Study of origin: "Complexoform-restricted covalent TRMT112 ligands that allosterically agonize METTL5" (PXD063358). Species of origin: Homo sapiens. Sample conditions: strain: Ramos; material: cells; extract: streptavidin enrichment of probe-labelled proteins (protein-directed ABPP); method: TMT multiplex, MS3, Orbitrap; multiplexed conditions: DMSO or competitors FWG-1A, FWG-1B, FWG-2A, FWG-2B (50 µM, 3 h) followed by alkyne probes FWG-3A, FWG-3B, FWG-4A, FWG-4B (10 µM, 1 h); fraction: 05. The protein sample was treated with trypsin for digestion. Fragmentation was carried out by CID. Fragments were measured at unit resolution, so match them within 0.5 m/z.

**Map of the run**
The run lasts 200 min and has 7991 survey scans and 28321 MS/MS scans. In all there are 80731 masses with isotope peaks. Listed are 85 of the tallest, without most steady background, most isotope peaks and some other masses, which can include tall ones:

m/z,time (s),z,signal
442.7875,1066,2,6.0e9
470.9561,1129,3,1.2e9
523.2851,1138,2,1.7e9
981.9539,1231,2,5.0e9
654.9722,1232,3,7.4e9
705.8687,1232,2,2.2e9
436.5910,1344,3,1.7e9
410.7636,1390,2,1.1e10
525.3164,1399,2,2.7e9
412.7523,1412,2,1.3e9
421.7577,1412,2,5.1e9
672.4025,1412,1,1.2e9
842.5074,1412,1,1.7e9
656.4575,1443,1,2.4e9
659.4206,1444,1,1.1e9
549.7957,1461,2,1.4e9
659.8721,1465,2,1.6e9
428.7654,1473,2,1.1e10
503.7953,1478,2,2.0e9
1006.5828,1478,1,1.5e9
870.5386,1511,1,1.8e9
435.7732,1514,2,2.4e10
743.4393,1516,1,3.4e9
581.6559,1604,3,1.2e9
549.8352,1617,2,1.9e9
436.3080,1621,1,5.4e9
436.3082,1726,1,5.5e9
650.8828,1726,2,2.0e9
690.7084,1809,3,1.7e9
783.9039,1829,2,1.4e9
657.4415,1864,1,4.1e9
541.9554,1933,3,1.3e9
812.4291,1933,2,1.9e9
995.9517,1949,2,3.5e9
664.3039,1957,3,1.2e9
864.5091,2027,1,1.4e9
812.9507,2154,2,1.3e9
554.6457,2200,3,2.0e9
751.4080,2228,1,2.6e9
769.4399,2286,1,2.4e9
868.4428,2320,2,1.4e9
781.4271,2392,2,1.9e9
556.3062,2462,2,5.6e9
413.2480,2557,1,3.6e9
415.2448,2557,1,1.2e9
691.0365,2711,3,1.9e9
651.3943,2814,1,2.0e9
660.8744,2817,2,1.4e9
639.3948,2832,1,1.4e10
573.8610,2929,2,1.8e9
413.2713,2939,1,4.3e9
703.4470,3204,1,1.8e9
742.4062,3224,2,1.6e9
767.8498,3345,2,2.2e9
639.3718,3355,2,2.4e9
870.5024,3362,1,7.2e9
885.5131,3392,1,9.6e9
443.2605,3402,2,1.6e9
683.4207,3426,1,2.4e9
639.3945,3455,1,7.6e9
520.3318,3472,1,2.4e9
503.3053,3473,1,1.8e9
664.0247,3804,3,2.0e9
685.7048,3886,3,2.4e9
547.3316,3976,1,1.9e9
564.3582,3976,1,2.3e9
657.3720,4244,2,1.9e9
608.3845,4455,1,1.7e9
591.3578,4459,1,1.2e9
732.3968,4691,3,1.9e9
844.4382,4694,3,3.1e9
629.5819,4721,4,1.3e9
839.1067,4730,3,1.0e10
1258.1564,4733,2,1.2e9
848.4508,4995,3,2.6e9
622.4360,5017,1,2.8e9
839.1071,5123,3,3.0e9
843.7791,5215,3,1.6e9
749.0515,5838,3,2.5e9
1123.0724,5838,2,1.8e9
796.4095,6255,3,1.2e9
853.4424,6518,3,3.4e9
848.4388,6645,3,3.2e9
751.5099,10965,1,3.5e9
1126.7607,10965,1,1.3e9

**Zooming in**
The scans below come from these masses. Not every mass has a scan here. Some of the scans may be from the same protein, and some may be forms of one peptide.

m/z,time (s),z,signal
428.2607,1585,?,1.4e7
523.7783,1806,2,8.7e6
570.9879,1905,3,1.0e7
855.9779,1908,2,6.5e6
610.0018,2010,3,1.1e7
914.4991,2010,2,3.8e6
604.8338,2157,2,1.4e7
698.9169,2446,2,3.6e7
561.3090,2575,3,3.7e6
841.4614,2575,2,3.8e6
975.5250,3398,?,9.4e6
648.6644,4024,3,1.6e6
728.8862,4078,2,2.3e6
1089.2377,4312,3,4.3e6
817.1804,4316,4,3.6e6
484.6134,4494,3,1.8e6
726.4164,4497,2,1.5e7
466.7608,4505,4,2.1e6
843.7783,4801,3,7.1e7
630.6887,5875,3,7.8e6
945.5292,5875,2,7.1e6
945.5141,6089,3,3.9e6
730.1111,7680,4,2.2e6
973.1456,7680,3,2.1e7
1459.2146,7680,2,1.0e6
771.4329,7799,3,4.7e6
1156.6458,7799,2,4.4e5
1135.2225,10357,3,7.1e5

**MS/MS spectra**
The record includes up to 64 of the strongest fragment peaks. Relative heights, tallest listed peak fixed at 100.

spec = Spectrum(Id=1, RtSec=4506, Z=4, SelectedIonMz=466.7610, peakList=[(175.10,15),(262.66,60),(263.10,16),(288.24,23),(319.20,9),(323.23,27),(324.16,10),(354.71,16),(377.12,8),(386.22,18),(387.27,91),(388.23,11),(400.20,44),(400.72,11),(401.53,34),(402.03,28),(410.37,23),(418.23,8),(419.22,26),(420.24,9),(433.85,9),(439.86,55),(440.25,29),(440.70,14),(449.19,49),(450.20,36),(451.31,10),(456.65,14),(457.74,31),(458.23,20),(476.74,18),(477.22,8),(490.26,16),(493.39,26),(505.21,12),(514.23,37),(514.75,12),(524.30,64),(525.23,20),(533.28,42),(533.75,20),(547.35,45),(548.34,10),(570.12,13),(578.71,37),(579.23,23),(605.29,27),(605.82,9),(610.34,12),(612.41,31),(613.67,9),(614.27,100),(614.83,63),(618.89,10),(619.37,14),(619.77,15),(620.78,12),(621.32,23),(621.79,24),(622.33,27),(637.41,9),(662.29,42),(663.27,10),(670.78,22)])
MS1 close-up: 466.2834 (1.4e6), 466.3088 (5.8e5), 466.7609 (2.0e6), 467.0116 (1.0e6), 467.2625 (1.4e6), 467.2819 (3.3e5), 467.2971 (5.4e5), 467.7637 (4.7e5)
Matches:
- (tmtpro)-IEDHLDEAIHVLR [0.99]
Protein: Transcription factor E2-alpha (TCF3, P15923)
Fragment ions: 175.10 [y1]; 288.24 [y2]; 354.71 [y6++]; 387.27 [y3]; 388.23 [y3 13C]; 400.20 [b4++]; 418.23 [b1]; 419.22 [y7++]; 476.74 [y8++]; 514.23 [b6++]; 524.30 [y4]; 525.23 [y4 13C]; 533.28 [y9++]; 547.35 [b2]; 548.34 [b2 13C]; 578.71 [b7++]; 614.27 [b8++]; 637.41 [y5]; 662.29 [b3]; 663.27 [b3 13C]; 670.78 [b9++]

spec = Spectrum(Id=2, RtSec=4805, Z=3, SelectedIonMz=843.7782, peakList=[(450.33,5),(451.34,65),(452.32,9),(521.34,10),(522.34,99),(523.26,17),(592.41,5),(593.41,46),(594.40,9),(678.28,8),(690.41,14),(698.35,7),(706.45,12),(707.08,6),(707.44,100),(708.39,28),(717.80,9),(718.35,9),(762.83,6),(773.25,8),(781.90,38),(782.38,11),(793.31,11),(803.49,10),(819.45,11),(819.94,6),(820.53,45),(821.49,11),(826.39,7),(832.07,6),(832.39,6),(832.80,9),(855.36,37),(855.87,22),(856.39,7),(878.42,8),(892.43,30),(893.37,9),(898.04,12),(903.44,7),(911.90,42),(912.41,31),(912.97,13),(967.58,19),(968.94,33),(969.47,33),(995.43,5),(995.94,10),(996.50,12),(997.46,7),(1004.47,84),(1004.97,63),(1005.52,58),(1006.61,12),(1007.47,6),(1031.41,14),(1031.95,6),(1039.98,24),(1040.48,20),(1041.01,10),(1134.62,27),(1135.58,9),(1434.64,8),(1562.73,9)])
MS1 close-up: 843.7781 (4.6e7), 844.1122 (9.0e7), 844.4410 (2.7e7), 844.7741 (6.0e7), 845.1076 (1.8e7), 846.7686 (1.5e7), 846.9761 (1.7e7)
Matches:
- LGEHNIEVLEGNEQFINAAK(tmtpro) [0.99]
Protein: Serine protease 1 (PRSS1, P07477) (or a close relative)
Fragment ions: 451.34 [y1]; 452.32 [y1 13C]; 522.34 [y2]; 593.41 [y3]; 594.40 [y3 13C]; 690.41 [y4-NH3]; 698.35 [y10++]; 707.44 [y4]; 708.39 [y4 13C]; 718.35 [b13++]; 762.83 [y11++]; 781.90 [b14++]; 793.31 [b7]; 803.49 [y5-NH3]; 819.45 [y12++]; 820.53 [y5]; 821.49 [y5 13C]; 855.36 [b15++]; 892.43 [b8]; 893.37 [b8 13C]; 911.90 [b16++]; 967.58 [y6]; 968.94 [b17++]; 995.43 [b18-H2O++]; 1004.47 [b18++]; 1039.98 [b19++]; 1134.62 [b10]; 1135.58 [b10 13C]; 1434.64 [b13]; 1562.73 [b14]

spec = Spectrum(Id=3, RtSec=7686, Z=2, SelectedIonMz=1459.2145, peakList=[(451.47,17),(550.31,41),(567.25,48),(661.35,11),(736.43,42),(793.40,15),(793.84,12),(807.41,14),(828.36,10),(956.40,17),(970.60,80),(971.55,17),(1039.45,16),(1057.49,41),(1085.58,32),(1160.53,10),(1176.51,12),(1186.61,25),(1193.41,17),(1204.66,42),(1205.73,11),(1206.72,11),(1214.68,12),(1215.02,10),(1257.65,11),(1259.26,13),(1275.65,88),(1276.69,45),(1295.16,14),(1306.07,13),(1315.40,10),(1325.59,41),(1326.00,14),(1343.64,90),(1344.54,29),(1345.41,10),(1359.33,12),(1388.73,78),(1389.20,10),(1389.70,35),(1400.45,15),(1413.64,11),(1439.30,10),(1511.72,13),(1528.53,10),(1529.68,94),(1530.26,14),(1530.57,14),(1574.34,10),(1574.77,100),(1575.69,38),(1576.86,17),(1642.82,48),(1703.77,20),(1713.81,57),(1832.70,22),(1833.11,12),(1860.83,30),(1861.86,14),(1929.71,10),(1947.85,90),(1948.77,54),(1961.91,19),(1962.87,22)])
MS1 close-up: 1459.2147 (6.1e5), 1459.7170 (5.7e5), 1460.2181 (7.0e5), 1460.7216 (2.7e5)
Matches:
- (tmtpro)-DFPEYTFAIADEEDYAGEVK(tmtpro) [0.99]
Protein: Protein disulfide-isomerase A4 (PDIA4, P13667)
Fragment ions: 451.47 [y1]; 550.31 [y2]; 567.25 [b2]; 661.35 [y3-H2O]; 736.43 [y4]; 793.40 [b4]; 807.41 [y5]; 956.40 [b5]; 970.60 [y6]; 971.55 [y6 13C]; 1039.45 [b6-H2O]; 1057.49 [b6]; 1085.58 [y7]; 1176.51 [a7 or y18++]; 1186.61 [b7-H2O]; 1204.66 [b7]; 1205.73 [b7 13C]; 1214.68 [y8]; 1257.65 [b8-H2O]; 1275.65 [b8]; 1276.69 [b8 13C]; 1325.59 [y9-H2O]; 1343.64 [y9]; 1344.54 [y9 13C]; 1388.73 [b9]; 1511.72 [y11-H2O]; 1529.68 [y11]; 1574.77 [b11]; 1575.69 [b11 13C]; 1642.82 [y12]; 1703.77 [b12]; 1713.81 [y13]; 1832.70 [b13]; 1860.83 [y14]; 1861.86 [y14 13C]; 1947.85 [b14]; 1948.77 [b14 13C]; 1961.91 [y15]; 1962.87 [y15 13C]

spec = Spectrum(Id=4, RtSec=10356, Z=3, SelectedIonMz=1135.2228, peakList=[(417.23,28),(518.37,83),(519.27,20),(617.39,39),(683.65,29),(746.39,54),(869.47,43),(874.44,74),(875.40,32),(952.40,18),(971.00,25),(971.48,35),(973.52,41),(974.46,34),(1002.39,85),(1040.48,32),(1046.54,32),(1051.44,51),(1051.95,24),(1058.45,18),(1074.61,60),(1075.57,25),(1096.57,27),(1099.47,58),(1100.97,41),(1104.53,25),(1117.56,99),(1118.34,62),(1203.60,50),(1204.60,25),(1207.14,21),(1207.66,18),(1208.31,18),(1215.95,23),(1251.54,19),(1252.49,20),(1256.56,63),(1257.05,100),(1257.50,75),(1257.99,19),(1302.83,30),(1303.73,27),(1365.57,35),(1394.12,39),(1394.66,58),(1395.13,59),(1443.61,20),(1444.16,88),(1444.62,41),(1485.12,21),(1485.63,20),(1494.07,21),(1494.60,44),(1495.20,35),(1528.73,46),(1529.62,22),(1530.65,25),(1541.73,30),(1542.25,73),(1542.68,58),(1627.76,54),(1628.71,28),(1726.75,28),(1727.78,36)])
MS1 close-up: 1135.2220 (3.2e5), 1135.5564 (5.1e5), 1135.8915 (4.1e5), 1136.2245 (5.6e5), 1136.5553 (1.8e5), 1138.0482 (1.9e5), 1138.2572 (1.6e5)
Matches:
- (tmtpro)-EM(ox)QDQGENLYVVM(ox)EVVETVQEVTLER [0.99]
Protein: Gasdermin-A (GSDMA, Q96QA5)
Fragment ions: 417.23 [y3]; 518.37 [y4]; 519.27 [y4 13C]; 617.39 [y5]; 746.39 [y6]; 874.44 [y7]; 875.40 [y7 13C]; 952.40 [b5]; 973.52 [y8]; 1002.39 [b14++]; 1051.44 [b15++]; 1074.61 [y9]; 1075.57 [y9 13C]; 1100.97 [b16++]; 1203.60 [y10]; 1204.60 [y10 13C]; 1207.14 [b18-H2O++]; 1215.95 [b18++]; 1252.49 [b8]; 1256.56 [b19-H2O++]; 1302.83 [y11]; 1303.73 [y11 13C]; 1365.57 [b9]; 1394.12 [b21++]; 1444.16 [b22++]; 1494.60 [b23++]; 1528.73 [b10]; 1529.62 [b10 13C]; 1541.73 [b24-H2O++]; 1627.76 [b11]; 1628.71 [b11 13C]; 1726.75 [b12]; 1727.78 [b12 13C]

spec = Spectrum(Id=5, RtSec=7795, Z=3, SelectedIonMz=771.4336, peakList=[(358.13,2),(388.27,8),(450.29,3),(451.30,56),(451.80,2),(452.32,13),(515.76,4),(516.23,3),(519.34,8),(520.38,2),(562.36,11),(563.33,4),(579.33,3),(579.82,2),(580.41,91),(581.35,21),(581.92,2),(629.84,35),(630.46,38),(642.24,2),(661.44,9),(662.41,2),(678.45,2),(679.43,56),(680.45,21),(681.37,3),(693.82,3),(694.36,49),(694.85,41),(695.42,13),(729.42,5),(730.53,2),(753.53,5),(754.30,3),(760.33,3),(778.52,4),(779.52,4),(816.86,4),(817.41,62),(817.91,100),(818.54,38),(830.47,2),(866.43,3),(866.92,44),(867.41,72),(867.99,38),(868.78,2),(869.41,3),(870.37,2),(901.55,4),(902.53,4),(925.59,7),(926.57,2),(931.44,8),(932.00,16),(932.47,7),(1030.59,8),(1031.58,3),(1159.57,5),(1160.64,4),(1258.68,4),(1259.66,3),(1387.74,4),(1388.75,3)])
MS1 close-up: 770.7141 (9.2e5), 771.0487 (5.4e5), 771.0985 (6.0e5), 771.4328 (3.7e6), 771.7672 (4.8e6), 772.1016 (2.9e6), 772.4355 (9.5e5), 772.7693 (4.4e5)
Matches:
- (tmtpro)-DVPLTAEEVEFVVEK(tmtpro) [0.99]
Protein: Fanconi anemia group I protein (FANCI, Q9NVI1)
Fragment ions: 451.30 [y1]; 515.76 [b7++]; 519.34 [b2]; 520.38 [b2 13C]; 562.36 [y2-H2O]; 580.41 [y2]; 581.35 [y2 13C]; 629.84 [b9++]; 661.44 [y3-H2O]; 679.43 [y3]; 680.45 [y3 13C]; 694.36 [b10++]; 729.42 [b4]; 730.53 [b4 13C]; 778.52 [y4]; 817.91 [b12++]; 830.47 [b5]; 867.41 [b13++]; 901.55 [b6]; 925.59 [y5]; 926.57 [y5 13C]; 931.44 [b14++]; 1030.59 [b7]; 1031.58 [b7 13C]; 1159.57 [b8]; 1160.64 [b8 13C]; 1258.68 [b9]; 1259.66 [b9 13C]; 1387.74 [b10]; 1388.75 [b10 13C]

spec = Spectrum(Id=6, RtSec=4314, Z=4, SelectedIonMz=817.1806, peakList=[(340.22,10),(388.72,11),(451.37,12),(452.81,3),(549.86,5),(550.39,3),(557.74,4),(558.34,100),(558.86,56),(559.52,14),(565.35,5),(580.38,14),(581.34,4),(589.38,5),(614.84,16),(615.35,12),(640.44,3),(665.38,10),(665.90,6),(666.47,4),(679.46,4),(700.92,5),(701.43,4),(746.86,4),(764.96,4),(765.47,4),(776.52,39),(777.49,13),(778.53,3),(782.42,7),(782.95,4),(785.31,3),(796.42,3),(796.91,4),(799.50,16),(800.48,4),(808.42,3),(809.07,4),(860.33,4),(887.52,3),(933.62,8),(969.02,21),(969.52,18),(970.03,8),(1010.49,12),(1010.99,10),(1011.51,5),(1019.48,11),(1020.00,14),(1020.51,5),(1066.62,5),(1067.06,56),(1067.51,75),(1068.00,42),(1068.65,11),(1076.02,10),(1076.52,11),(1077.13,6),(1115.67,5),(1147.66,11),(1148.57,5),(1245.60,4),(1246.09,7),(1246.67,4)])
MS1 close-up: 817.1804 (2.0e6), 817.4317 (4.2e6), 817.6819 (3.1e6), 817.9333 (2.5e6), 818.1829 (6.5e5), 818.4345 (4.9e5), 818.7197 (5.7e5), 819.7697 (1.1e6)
Matches:
- (tmtpro)-GQVSQETLSEEASSQATLPNQPVEK(tmtpro) [0.99]
Protein: Fanconi anemia group I protein (FANCI, Q9NVI1)
Fragment ions: 340.22 [y3++]; 388.72 [y4++]; 451.37 [y1]; 452.81 [y5++]; 558.34 [y7++]; 580.38 [y2]; 581.34 [y2 13C]; 589.38 [b3]; 614.84 [y8++]; 665.38 [y9++]; 679.46 [y3]; 776.52 [y4]; 777.49 [y4 13C]; 782.42 [b12++]; 799.50 [y12-H2O++]; 808.42 [y12++]; 969.02 [b16++]; 1010.49 [b17-H2O++]; 1020.00 [b17++]; 1067.06 [b18-H2O++]; 1076.52 [b18++]; 1115.67 [y7]; 1147.66 [b8]; 1148.57 [b8 13C]; 1245.60 [b21++]

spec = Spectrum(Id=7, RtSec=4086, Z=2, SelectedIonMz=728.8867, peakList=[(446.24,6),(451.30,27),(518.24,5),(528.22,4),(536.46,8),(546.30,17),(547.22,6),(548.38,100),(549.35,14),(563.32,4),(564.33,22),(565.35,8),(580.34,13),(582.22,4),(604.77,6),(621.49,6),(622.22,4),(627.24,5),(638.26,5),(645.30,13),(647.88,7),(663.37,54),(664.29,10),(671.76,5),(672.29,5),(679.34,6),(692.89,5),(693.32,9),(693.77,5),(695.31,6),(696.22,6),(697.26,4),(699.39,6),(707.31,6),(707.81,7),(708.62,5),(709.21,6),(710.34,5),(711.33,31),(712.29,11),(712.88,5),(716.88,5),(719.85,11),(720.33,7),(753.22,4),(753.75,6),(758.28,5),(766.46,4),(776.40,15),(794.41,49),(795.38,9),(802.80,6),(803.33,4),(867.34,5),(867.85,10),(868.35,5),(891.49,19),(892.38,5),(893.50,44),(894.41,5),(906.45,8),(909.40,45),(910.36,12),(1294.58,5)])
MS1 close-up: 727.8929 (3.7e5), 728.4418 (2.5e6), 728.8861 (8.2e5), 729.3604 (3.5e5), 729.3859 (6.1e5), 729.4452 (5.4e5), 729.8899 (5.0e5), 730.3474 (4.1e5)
Matches:
- TFDSIVMDPK(tmtpro) [0.99]
Protein: Protein disulfide-isomerase A4 (PDIA4, P13667)
Fragment ions: 451.30 [y1]; 546.30 [b5-H2O]; 547.22 [b5-H2O 13C]; 548.38 [y2]; 549.35 [y2 13C]; 564.33 [b5]; 565.35 [b5 13C]; 645.30 [b6-H2O]; 663.37 [y3 or b6]; 719.85 [precursor-H2O++]; 776.40 [b7-H2O or y4-H2O]; 794.41 [y4 or b7]; 891.49 [b8-H2O]; 892.38 [b8-H2O 13C]; 893.50 [y5]; 894.41 [y5 13C]; 909.40 [b8]; 910.36 [b8 13C]

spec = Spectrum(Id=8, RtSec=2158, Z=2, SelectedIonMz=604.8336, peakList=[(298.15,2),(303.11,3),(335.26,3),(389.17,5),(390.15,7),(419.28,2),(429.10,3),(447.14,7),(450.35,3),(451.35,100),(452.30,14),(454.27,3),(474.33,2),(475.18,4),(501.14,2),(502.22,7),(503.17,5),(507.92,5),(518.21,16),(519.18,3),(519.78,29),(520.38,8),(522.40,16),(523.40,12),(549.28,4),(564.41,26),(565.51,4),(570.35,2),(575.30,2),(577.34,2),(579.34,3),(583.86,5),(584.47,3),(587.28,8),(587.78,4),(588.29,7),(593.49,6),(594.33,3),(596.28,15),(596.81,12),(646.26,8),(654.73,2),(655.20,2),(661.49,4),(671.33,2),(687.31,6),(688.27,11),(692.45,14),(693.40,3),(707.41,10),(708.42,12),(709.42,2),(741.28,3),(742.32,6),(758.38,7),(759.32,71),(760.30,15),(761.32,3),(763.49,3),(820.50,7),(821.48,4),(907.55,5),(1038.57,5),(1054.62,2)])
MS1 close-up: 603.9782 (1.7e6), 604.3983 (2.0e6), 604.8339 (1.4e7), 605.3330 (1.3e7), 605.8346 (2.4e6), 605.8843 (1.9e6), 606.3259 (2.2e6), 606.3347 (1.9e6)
Matches:
- DC(cam)LINAAK(tmtpro) [0.98]
Protein: T-complex protein 1 subunit alpha (TCP1, P17987)
Fragment ions: 389.17 [b3]; 451.35 [y1]; 452.30 [y1 13C]; 502.22 [b4]; 522.40 [y2]; 593.49 [y3]; 594.33 [y3 13C]; 596.81 [precursor-NH3++]; 687.31 [b6]; 707.41 [y4]; 741.28 [b7-NH3]; 758.38 [b7]; 820.50 [y5]; 821.48 [y5 13C]

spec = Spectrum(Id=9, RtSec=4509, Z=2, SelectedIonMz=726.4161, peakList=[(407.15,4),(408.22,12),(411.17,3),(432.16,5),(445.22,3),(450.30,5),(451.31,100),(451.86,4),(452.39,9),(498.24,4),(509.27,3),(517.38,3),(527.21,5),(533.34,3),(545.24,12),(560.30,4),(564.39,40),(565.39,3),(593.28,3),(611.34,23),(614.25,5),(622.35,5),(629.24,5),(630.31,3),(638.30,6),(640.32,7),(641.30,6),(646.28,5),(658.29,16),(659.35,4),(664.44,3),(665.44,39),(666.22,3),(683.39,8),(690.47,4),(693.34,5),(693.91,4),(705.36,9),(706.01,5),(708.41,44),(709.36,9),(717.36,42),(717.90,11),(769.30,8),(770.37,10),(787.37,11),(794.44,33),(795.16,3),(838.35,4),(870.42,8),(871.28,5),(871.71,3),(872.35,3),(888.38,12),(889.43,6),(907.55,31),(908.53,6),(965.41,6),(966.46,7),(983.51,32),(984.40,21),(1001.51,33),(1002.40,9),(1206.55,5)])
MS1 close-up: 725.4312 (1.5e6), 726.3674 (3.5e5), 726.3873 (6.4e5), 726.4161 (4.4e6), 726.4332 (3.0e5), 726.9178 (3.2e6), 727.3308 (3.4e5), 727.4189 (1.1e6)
Matches:
- TNTDILETLK(tmtpro) [0.99]
Protein: Myocyte-specific enhancer factor 2B (MEF2B, Q02080)
Fragment ions: 432.16 [b4]; 451.31 [y1]; 527.21 [b5-H2O]; 545.24 [b5]; 564.39 [y2]; 565.39 [y2 13C]; 640.32 [b6-H2O]; 658.29 [b6]; 659.35 [b6 13C]; 665.44 [y3]; 717.36 [precursor-H2O++]; 769.30 [b7-H2O]; 770.37 [b7-NH3]; 787.37 [b7]; 794.44 [y4]; 870.42 [b8-H2O]; 871.28 [b8-H2O 13C]; 888.38 [b8]; 889.43 [b8 13C]; 907.55 [y5]; 908.53 [y5 13C]; 983.51 [b9-H2O]; 984.40 [b9-H2O 13C]; 1001.51 [b9]; 1002.40 [b9 13C]

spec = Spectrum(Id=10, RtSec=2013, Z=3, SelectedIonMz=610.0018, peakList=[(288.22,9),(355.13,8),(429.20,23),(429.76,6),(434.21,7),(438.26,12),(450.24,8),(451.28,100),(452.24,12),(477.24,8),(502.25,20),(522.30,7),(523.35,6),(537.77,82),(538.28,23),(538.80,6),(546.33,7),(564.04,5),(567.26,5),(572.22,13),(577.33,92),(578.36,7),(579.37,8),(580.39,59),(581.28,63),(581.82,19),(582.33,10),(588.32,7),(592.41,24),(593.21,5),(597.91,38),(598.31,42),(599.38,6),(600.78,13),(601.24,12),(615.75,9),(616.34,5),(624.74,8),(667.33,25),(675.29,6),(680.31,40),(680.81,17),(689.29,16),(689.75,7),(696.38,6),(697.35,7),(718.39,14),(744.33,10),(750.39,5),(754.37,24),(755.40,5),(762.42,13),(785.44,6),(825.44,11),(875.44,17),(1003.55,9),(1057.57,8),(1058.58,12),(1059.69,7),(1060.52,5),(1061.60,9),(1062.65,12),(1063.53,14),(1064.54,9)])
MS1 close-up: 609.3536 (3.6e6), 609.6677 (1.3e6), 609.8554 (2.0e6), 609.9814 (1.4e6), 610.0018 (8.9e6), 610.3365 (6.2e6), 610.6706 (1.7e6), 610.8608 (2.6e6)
Matches:
- (tmtpro)-GDPTSLQASSEK(tmtpro) [0.99]
Protein: Myocyte-specific enhancer factor 2B (MEF2B, Q02080)
Fragment ions: 429.20 [b6-H2O++]; 434.21 [y1-NH3]; 438.26 [b6++]; 451.28 [y1]; 452.24 [y1 13C]; 502.25 [b7++]; 537.77 [b8++]; 546.33 [a3]; 572.22 [b9-H2O++]; 577.33 [y8++]; 580.39 [y2]; 581.28 [b9++]; 615.75 [b10-H2O++]; 624.74 [b10++]; 667.33 [y3]; 675.29 [b4]; 680.31 [b11-H2O++]; 689.29 [b11++]; 744.33 [b5-H2O]; 754.37 [y4]; 755.40 [y4 13C]; 762.42 [b5]; 825.44 [y5]; 875.44 [b6]; 1003.55 [b7]

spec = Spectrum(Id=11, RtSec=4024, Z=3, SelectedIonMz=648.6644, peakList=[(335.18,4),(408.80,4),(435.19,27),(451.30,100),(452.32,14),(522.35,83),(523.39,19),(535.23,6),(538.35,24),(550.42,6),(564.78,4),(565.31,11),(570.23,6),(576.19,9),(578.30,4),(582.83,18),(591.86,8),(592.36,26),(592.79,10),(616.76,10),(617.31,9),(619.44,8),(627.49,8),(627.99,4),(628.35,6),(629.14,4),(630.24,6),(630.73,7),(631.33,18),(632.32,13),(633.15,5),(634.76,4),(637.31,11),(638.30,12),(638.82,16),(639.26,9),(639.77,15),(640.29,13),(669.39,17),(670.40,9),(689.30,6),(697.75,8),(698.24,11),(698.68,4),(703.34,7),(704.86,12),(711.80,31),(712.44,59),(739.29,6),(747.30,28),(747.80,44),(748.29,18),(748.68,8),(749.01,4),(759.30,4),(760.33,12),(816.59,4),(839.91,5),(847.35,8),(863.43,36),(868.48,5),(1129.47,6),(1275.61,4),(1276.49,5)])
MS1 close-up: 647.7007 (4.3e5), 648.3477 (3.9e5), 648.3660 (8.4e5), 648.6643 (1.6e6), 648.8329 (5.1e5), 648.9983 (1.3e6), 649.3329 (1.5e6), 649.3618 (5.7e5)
Matches:
- AHQVVEDGYEFFAK(tmtpro) [0.99]
Protein: Serine/threonine-protein phosphatase PP1-gamma catalytic subunit (PPP1CC, P36873) (or a close relative)
Fragment ions: 335.18 [y3++]; 408.80 [y4++]; 451.30 [y1]; 452.32 [y1 13C]; 522.35 [y2]; 523.39 [y2 13C]; 535.23 [b5]; 564.78 [b10++]; 638.30 [b11++]; 669.39 [y3]; 670.40 [y3 13C]; 711.80 [b12++]; 747.80 [b13++]; 816.59 [y4]; 868.48 [y12++]; 1275.61 [b11]

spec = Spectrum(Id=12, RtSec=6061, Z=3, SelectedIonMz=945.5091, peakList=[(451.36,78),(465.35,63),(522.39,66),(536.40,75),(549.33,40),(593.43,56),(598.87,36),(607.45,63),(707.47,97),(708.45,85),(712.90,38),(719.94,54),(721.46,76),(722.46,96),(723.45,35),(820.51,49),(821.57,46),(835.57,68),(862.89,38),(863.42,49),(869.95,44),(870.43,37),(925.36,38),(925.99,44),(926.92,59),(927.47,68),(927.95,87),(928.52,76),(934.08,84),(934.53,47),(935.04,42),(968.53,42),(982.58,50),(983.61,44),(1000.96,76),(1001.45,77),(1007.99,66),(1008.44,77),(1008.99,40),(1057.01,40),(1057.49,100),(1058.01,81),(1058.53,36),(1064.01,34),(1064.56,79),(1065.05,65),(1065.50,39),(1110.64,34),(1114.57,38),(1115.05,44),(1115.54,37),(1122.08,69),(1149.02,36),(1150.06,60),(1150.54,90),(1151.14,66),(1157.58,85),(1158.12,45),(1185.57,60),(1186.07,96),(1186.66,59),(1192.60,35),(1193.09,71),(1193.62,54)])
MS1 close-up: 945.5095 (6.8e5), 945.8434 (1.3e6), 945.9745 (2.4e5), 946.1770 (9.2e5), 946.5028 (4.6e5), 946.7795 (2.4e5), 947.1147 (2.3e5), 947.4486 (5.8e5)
Against scan 2, the neutral mass is about 305.19 Da heavier. Shared peaks include that scan's y1, y2, y3, y4 and y5. Moved by the same mass, divided by the ion's charge: scan 2's b15++ to 1007.99, b16++ to 1064.56, b19++ to 1192.60.
Matches:
- (tmtpro)-LGEHNIEVLEGN(deam)EQFINAAK(tmtpro) [0.80]
- (tmtpro)-LGEHNIEVLEGNEQFIN(deam)AAK(tmtpro) [0.05]
- other [0.15]
Too few site-determining ions to place the modification firmly.
Protein: Serine protease 1 (PRSS1, P07477) (or a close relative)
Fragment ions (first sequence): 451.36 [y1]; 522.39 [y2]; 593.43 [y3]; 707.47 [y4]; 719.94 [b10++]; 820.51 [y5]; 870.43 [b13++]; 934.08 [y14++]; 968.53 [b6]; 1007.99 [b15++]; 1064.56 [b16++]; 1192.60 [b19++]

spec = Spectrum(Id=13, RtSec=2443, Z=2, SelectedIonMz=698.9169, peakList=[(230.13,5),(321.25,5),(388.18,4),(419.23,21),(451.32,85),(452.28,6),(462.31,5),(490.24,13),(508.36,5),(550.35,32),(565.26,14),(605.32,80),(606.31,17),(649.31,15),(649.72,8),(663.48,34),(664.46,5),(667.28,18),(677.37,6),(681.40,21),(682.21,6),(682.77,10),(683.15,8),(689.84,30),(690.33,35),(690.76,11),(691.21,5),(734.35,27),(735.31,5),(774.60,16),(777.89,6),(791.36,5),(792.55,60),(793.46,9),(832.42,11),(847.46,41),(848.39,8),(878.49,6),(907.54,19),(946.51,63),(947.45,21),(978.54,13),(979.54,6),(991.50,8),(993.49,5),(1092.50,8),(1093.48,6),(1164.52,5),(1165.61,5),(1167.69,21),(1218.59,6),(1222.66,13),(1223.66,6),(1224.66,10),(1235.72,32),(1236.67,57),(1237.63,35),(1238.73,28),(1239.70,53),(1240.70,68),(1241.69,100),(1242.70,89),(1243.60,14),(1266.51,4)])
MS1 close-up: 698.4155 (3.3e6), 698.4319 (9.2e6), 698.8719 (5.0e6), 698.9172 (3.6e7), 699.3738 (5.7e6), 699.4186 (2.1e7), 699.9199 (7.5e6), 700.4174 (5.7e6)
Matches:
- (tmtpro)-NADELVK(tmtpro) [0.99]
Protein: T-complex protein 1 subunit alpha (TCP1, P17987)
Fragment ions: 419.23 [b1]; 451.32 [y1]; 452.28 [y1 13C]; 462.31 [a2]; 490.24 [b2]; 550.35 [y2]; 605.32 [b3]; 606.31 [b3 13C]; 663.48 [y3]; 664.46 [y3 13C]; 690.33 [precursor-H2O++]; 734.35 [b4]; 735.31 [b4 13C]; 774.60 [y4-H2O]; 792.55 [y4]; 793.46 [y4 13C]; 847.46 [b5]; 848.39 [b5 13C]; 907.54 [y5]; 946.51 [b6]; 947.45 [b6 13C]; 978.54 [y6]; 979.54 [y6 13C]

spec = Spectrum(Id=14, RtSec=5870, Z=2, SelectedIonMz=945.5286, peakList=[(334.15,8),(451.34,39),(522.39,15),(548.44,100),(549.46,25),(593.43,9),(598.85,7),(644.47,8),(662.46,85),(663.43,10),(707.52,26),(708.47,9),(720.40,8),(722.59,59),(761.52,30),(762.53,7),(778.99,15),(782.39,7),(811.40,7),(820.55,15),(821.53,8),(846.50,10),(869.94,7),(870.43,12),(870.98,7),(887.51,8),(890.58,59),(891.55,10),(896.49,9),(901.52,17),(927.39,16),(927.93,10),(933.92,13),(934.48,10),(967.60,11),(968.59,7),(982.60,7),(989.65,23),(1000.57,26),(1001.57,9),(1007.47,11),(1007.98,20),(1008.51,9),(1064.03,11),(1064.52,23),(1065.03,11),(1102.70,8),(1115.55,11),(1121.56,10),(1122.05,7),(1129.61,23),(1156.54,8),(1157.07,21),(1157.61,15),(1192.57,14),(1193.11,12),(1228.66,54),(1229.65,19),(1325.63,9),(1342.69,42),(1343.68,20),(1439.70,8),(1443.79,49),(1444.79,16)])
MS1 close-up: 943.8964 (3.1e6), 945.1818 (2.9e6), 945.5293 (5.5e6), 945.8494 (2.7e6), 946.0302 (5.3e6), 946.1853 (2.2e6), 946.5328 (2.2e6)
Matches:
- VYALPEDLVEVNPK(tmtpro) [0.99]
Protein: Plastin-2 (LCP1, P13796)
Fragment ions: 334.15 [b3]; 451.34 [y1]; 548.44 [y2]; 549.46 [y2 13C]; 644.47 [y3-H2O]; 662.46 [y3]; 663.43 [y3 13C]; 722.59 [y10++]; 761.52 [y4]; 762.53 [y4 13C]; 778.99 [y11++]; 890.58 [y5]; 891.55 [y5 13C]; 896.49 [y13++]; 901.52 [b8]; 982.60 [b9-H2O]; 989.65 [y6]; 1000.57 [b9]; 1001.57 [b9 13C]; 1102.70 [y7]; 1129.61 [b10]; 1228.66 [b11]; 1229.65 [b11 13C]; 1325.63 [b12-NH3]; 1342.69 [b12]; 1343.68 [b12 13C]; 1439.70 [b13]; 1443.79 [y10]; 1444.79 [y10 13C]

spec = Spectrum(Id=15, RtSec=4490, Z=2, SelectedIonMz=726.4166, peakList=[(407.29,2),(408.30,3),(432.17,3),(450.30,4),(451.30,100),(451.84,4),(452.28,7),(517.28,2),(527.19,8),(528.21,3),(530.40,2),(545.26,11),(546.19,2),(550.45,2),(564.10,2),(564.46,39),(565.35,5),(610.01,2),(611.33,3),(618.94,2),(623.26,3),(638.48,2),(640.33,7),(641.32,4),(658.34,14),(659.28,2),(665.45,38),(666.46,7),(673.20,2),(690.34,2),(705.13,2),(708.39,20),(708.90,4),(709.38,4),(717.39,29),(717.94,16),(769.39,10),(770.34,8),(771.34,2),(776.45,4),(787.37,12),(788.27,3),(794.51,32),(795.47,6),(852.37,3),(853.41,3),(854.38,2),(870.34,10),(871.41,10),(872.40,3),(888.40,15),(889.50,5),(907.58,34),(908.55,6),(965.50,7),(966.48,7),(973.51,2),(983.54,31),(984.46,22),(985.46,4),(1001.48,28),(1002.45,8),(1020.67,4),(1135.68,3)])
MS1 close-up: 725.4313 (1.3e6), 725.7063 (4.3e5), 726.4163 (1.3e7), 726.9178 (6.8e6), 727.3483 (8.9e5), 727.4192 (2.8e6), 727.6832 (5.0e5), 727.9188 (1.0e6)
Same precursor as scan 9 and at about the same time. Shared peaks include scan 9's b7, b8, b9, y1, y2, y3, y4 and y5.
Matches:
- TNTDILETLK(tmtpro) [0.99]
Protein: Myocyte-specific enhancer factor 2B (MEF2B, Q02080)
Fragment ions: 432.17 [b4]; 451.30 [y1]; 517.28 [a5]; 527.19 [b5-H2O]; 545.26 [b5]; 546.19 [b5 13C]; 564.46 [y2]; 565.35 [y2 13C]; 640.33 [b6-H2O]; 658.34 [b6]; 659.28 [b6 13C]; 665.45 [y3]; 666.46 [y3 13C]; 717.39 [precursor-H2O++]; 769.39 [b7-H2O]; 776.45 [y4-H2O]; 787.37 [b7]; 788.27 [b7 13C]; 794.51 [y4]; 795.47 [y4 13C]; 870.34 [b8-H2O]; 871.41 [b8-NH3]; 872.40 [b8-NH3 13C]; 888.40 [b8]; 907.58 [y5]; 908.55 [y5 13C]; 983.54 [b9-H2O]; 1001.48 [b9]; 1002.45 [b9 13C]; 1020.67 [y6]; 1135.68 [y7]

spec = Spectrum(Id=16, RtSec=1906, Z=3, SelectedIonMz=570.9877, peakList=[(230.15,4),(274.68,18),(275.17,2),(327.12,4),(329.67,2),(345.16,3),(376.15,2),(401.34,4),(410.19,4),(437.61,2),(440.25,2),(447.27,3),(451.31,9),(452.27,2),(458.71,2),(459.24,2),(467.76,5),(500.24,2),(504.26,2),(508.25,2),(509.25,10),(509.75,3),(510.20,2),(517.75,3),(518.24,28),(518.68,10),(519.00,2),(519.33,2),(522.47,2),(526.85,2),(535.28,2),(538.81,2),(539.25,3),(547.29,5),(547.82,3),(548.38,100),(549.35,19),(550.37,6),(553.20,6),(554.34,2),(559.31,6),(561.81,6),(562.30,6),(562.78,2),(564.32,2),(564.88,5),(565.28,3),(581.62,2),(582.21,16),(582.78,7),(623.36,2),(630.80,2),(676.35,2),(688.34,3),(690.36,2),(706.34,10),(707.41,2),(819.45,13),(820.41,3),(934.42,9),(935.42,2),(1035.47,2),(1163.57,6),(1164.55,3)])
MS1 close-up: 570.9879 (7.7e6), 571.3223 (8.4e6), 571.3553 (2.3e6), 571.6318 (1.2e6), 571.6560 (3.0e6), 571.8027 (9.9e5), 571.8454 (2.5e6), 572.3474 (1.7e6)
Matches:
- (tmtpro)-AADGSLDTQPK(tmtpro) [0.99]
Protein: Transcription factor E2-alpha (TCF3, P15923)
Fragment ions: 274.68 [y2++]; 376.15 [b1]; 401.34 [b6-H2O++]; 410.19 [b6++]; 447.27 [b2]; 451.31 [y1]; 452.27 [y1 13C]; 467.76 [b7++]; 509.25 [b8-H2O++]; 518.24 [b8++]; 548.38 [y2]; 549.35 [y2 13C]; 562.30 [b3]; 582.21 [b9++]; 630.80 [b10++]; 676.35 [y3]; 688.34 [b5-H2O]; 706.34 [b5]; 707.41 [b5 13C]; 819.45 [b6]; 820.41 [b6 13C]; 934.42 [b7]; 935.42 [b7 13C]; 1035.47 [b8]; 1163.57 [b9]; 1164.55 [b9 13C]

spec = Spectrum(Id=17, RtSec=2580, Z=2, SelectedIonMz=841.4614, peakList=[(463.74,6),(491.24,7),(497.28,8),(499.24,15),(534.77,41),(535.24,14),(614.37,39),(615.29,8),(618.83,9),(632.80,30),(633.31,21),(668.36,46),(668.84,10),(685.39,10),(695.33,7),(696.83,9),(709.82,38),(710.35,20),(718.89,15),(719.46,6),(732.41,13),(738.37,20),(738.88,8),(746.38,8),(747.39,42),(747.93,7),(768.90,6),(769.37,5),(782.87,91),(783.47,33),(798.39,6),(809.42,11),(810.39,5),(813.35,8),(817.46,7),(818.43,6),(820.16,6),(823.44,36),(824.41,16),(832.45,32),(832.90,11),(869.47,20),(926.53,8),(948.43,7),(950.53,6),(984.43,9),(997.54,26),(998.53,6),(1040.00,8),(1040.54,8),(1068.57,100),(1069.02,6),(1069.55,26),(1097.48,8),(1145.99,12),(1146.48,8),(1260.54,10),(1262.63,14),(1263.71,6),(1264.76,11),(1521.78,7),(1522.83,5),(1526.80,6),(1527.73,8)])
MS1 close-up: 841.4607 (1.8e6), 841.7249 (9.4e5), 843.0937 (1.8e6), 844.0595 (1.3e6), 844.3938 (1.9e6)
Matches:
- (tmtpro)-QLGEHGAAPVATGAV [0.99]
Protein: Isoform 2 of Uncharacterized protein C15orf39 (C15orf39, Q6ZRI6-2)
Fragment ions: 499.24 [y6-H2O or b7++]; 534.77 [b8++]; 614.37 [y7]; 615.29 [y7 13C]; 632.80 [b10++]; 668.36 [b11++]; 685.39 [y8]; 718.89 [b12++]; 732.41 [b4]; 738.37 [y9-H2O]; 747.39 [b13++]; 782.87 [b14++]; 813.35 [y10]; 832.45 [precursor-H2O++]; 869.47 [b5]; 926.53 [b6]; 950.53 [y11]; 997.54 [b7]; 998.53 [b7 13C]; 1040.54 [a8]; 1068.57 [b8]; 1264.76 [b10]

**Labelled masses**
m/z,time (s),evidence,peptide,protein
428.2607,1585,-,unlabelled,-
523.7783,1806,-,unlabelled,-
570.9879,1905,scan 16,(tmtpro)-AADGSLDTQPK(tmtpro),TCF3
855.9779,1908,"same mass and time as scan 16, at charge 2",(tmtpro)-AADGSLDTQPK(tmtpro),TCF3
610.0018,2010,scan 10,(tmtpro)-GDPTSLQASSEK(tmtpro),MEF2B
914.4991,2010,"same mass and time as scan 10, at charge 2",(tmtpro)-GDPTSLQASSEK(tmtpro),MEF2B
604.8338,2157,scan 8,DC(cam)LINAAK(tmtpro),TCP1
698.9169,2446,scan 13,(tmtpro)-NADELVK(tmtpro),TCP1
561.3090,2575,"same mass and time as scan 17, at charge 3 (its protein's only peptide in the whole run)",(tmtpro)-QLGEHGAAPVATGAV,C15orf39 (rests on one peptide)
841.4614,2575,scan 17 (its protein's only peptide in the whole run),(tmtpro)-QLGEHGAAPVATGAV,C15orf39 (rests on one peptide)
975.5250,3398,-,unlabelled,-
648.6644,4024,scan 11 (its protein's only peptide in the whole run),AHQVVEDGYEFFAK(tmtpro),PPP1CC (or a close relative) (rests on one peptide)
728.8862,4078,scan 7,TFDSIVMDPK(tmtpro),PDIA4
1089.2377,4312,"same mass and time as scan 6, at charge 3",(tmtpro)-GQVSQETLSEEASSQATLPNQPVEK(tmtpro),FANCI
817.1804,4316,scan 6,(tmtpro)-GQVSQETLSEEASSQATLPNQPVEK(tmtpro),FANCI
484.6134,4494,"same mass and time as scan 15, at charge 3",TNTDILETLK(tmtpro),MEF2B
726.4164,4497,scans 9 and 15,TNTDILETLK(tmtpro),MEF2B
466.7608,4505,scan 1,(tmtpro)-IEDHLDEAIHVLR,TCF3
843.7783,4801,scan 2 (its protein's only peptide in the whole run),LGEHNIEVLEGNEQFINAAK(tmtpro),PRSS1 (or a close relative) (rests on one peptide)
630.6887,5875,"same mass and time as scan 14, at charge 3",VYALPEDLVEVNPK(tmtpro),LCP1
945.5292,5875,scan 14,VYALPEDLVEVNPK(tmtpro),LCP1
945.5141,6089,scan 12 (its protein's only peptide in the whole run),(tmtpro)-LGEHNIEVLEGN(deam)EQFINAAK(tmtpro) (site uncertain),PRSS1 (or a close relative) (rests on one peptide)
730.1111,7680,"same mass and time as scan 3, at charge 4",(tmtpro)-DFPEYTFAIADEEDYAGEVK(tmtpro),PDIA4
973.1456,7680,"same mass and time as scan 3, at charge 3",(tmtpro)-DFPEYTFAIADEEDYAGEVK(tmtpro),PDIA4
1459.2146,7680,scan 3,(tmtpro)-DFPEYTFAIADEEDYAGEVK(tmtpro),PDIA4
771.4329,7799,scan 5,(tmtpro)-DVPLTAEEVEFVVEK(tmtpro),FANCI
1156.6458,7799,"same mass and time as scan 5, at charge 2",(tmtpro)-DVPLTAEEVEFVVEK(tmtpro),FANCI
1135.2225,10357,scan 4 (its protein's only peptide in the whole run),(tmtpro)-EM(ox)QDQGENLYVVM(ox)EVVETVQEVTLER,GSDMA (rests on one peptide)

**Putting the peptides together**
- Scans 1 and 16: 2 peptides of Transcription factor E2-alpha (TCF3, P15923). These scans cover residues 161-171 and 393-405 of its 654 residues.
- Scans 3 and 7: 2 peptides of Protein disulfide-isomerase A4 (PDIA4, P13667). These scans cover residues 444-463 and 534-543 of its 645 residues.
- Scans 5 and 6: 2 peptides of Fanconi anemia group I protein (FANCI, Q9NVI1). These scans cover residues 183-197 and 1108-1132 of its 1328 residues.
- Scans 8 and 13: 2 peptides of T-complex protein 1 subunit alpha (TCP1, P17987). These scans cover residues 103-109 and 146-153 of its 556 residues.
- Scans 9, 10 and 15: 2 peptides of Myocyte-specific enhancer factor 2B (MEF2B, Q02080). These scans cover residues 80-89 and 351-362 of its 365 residues.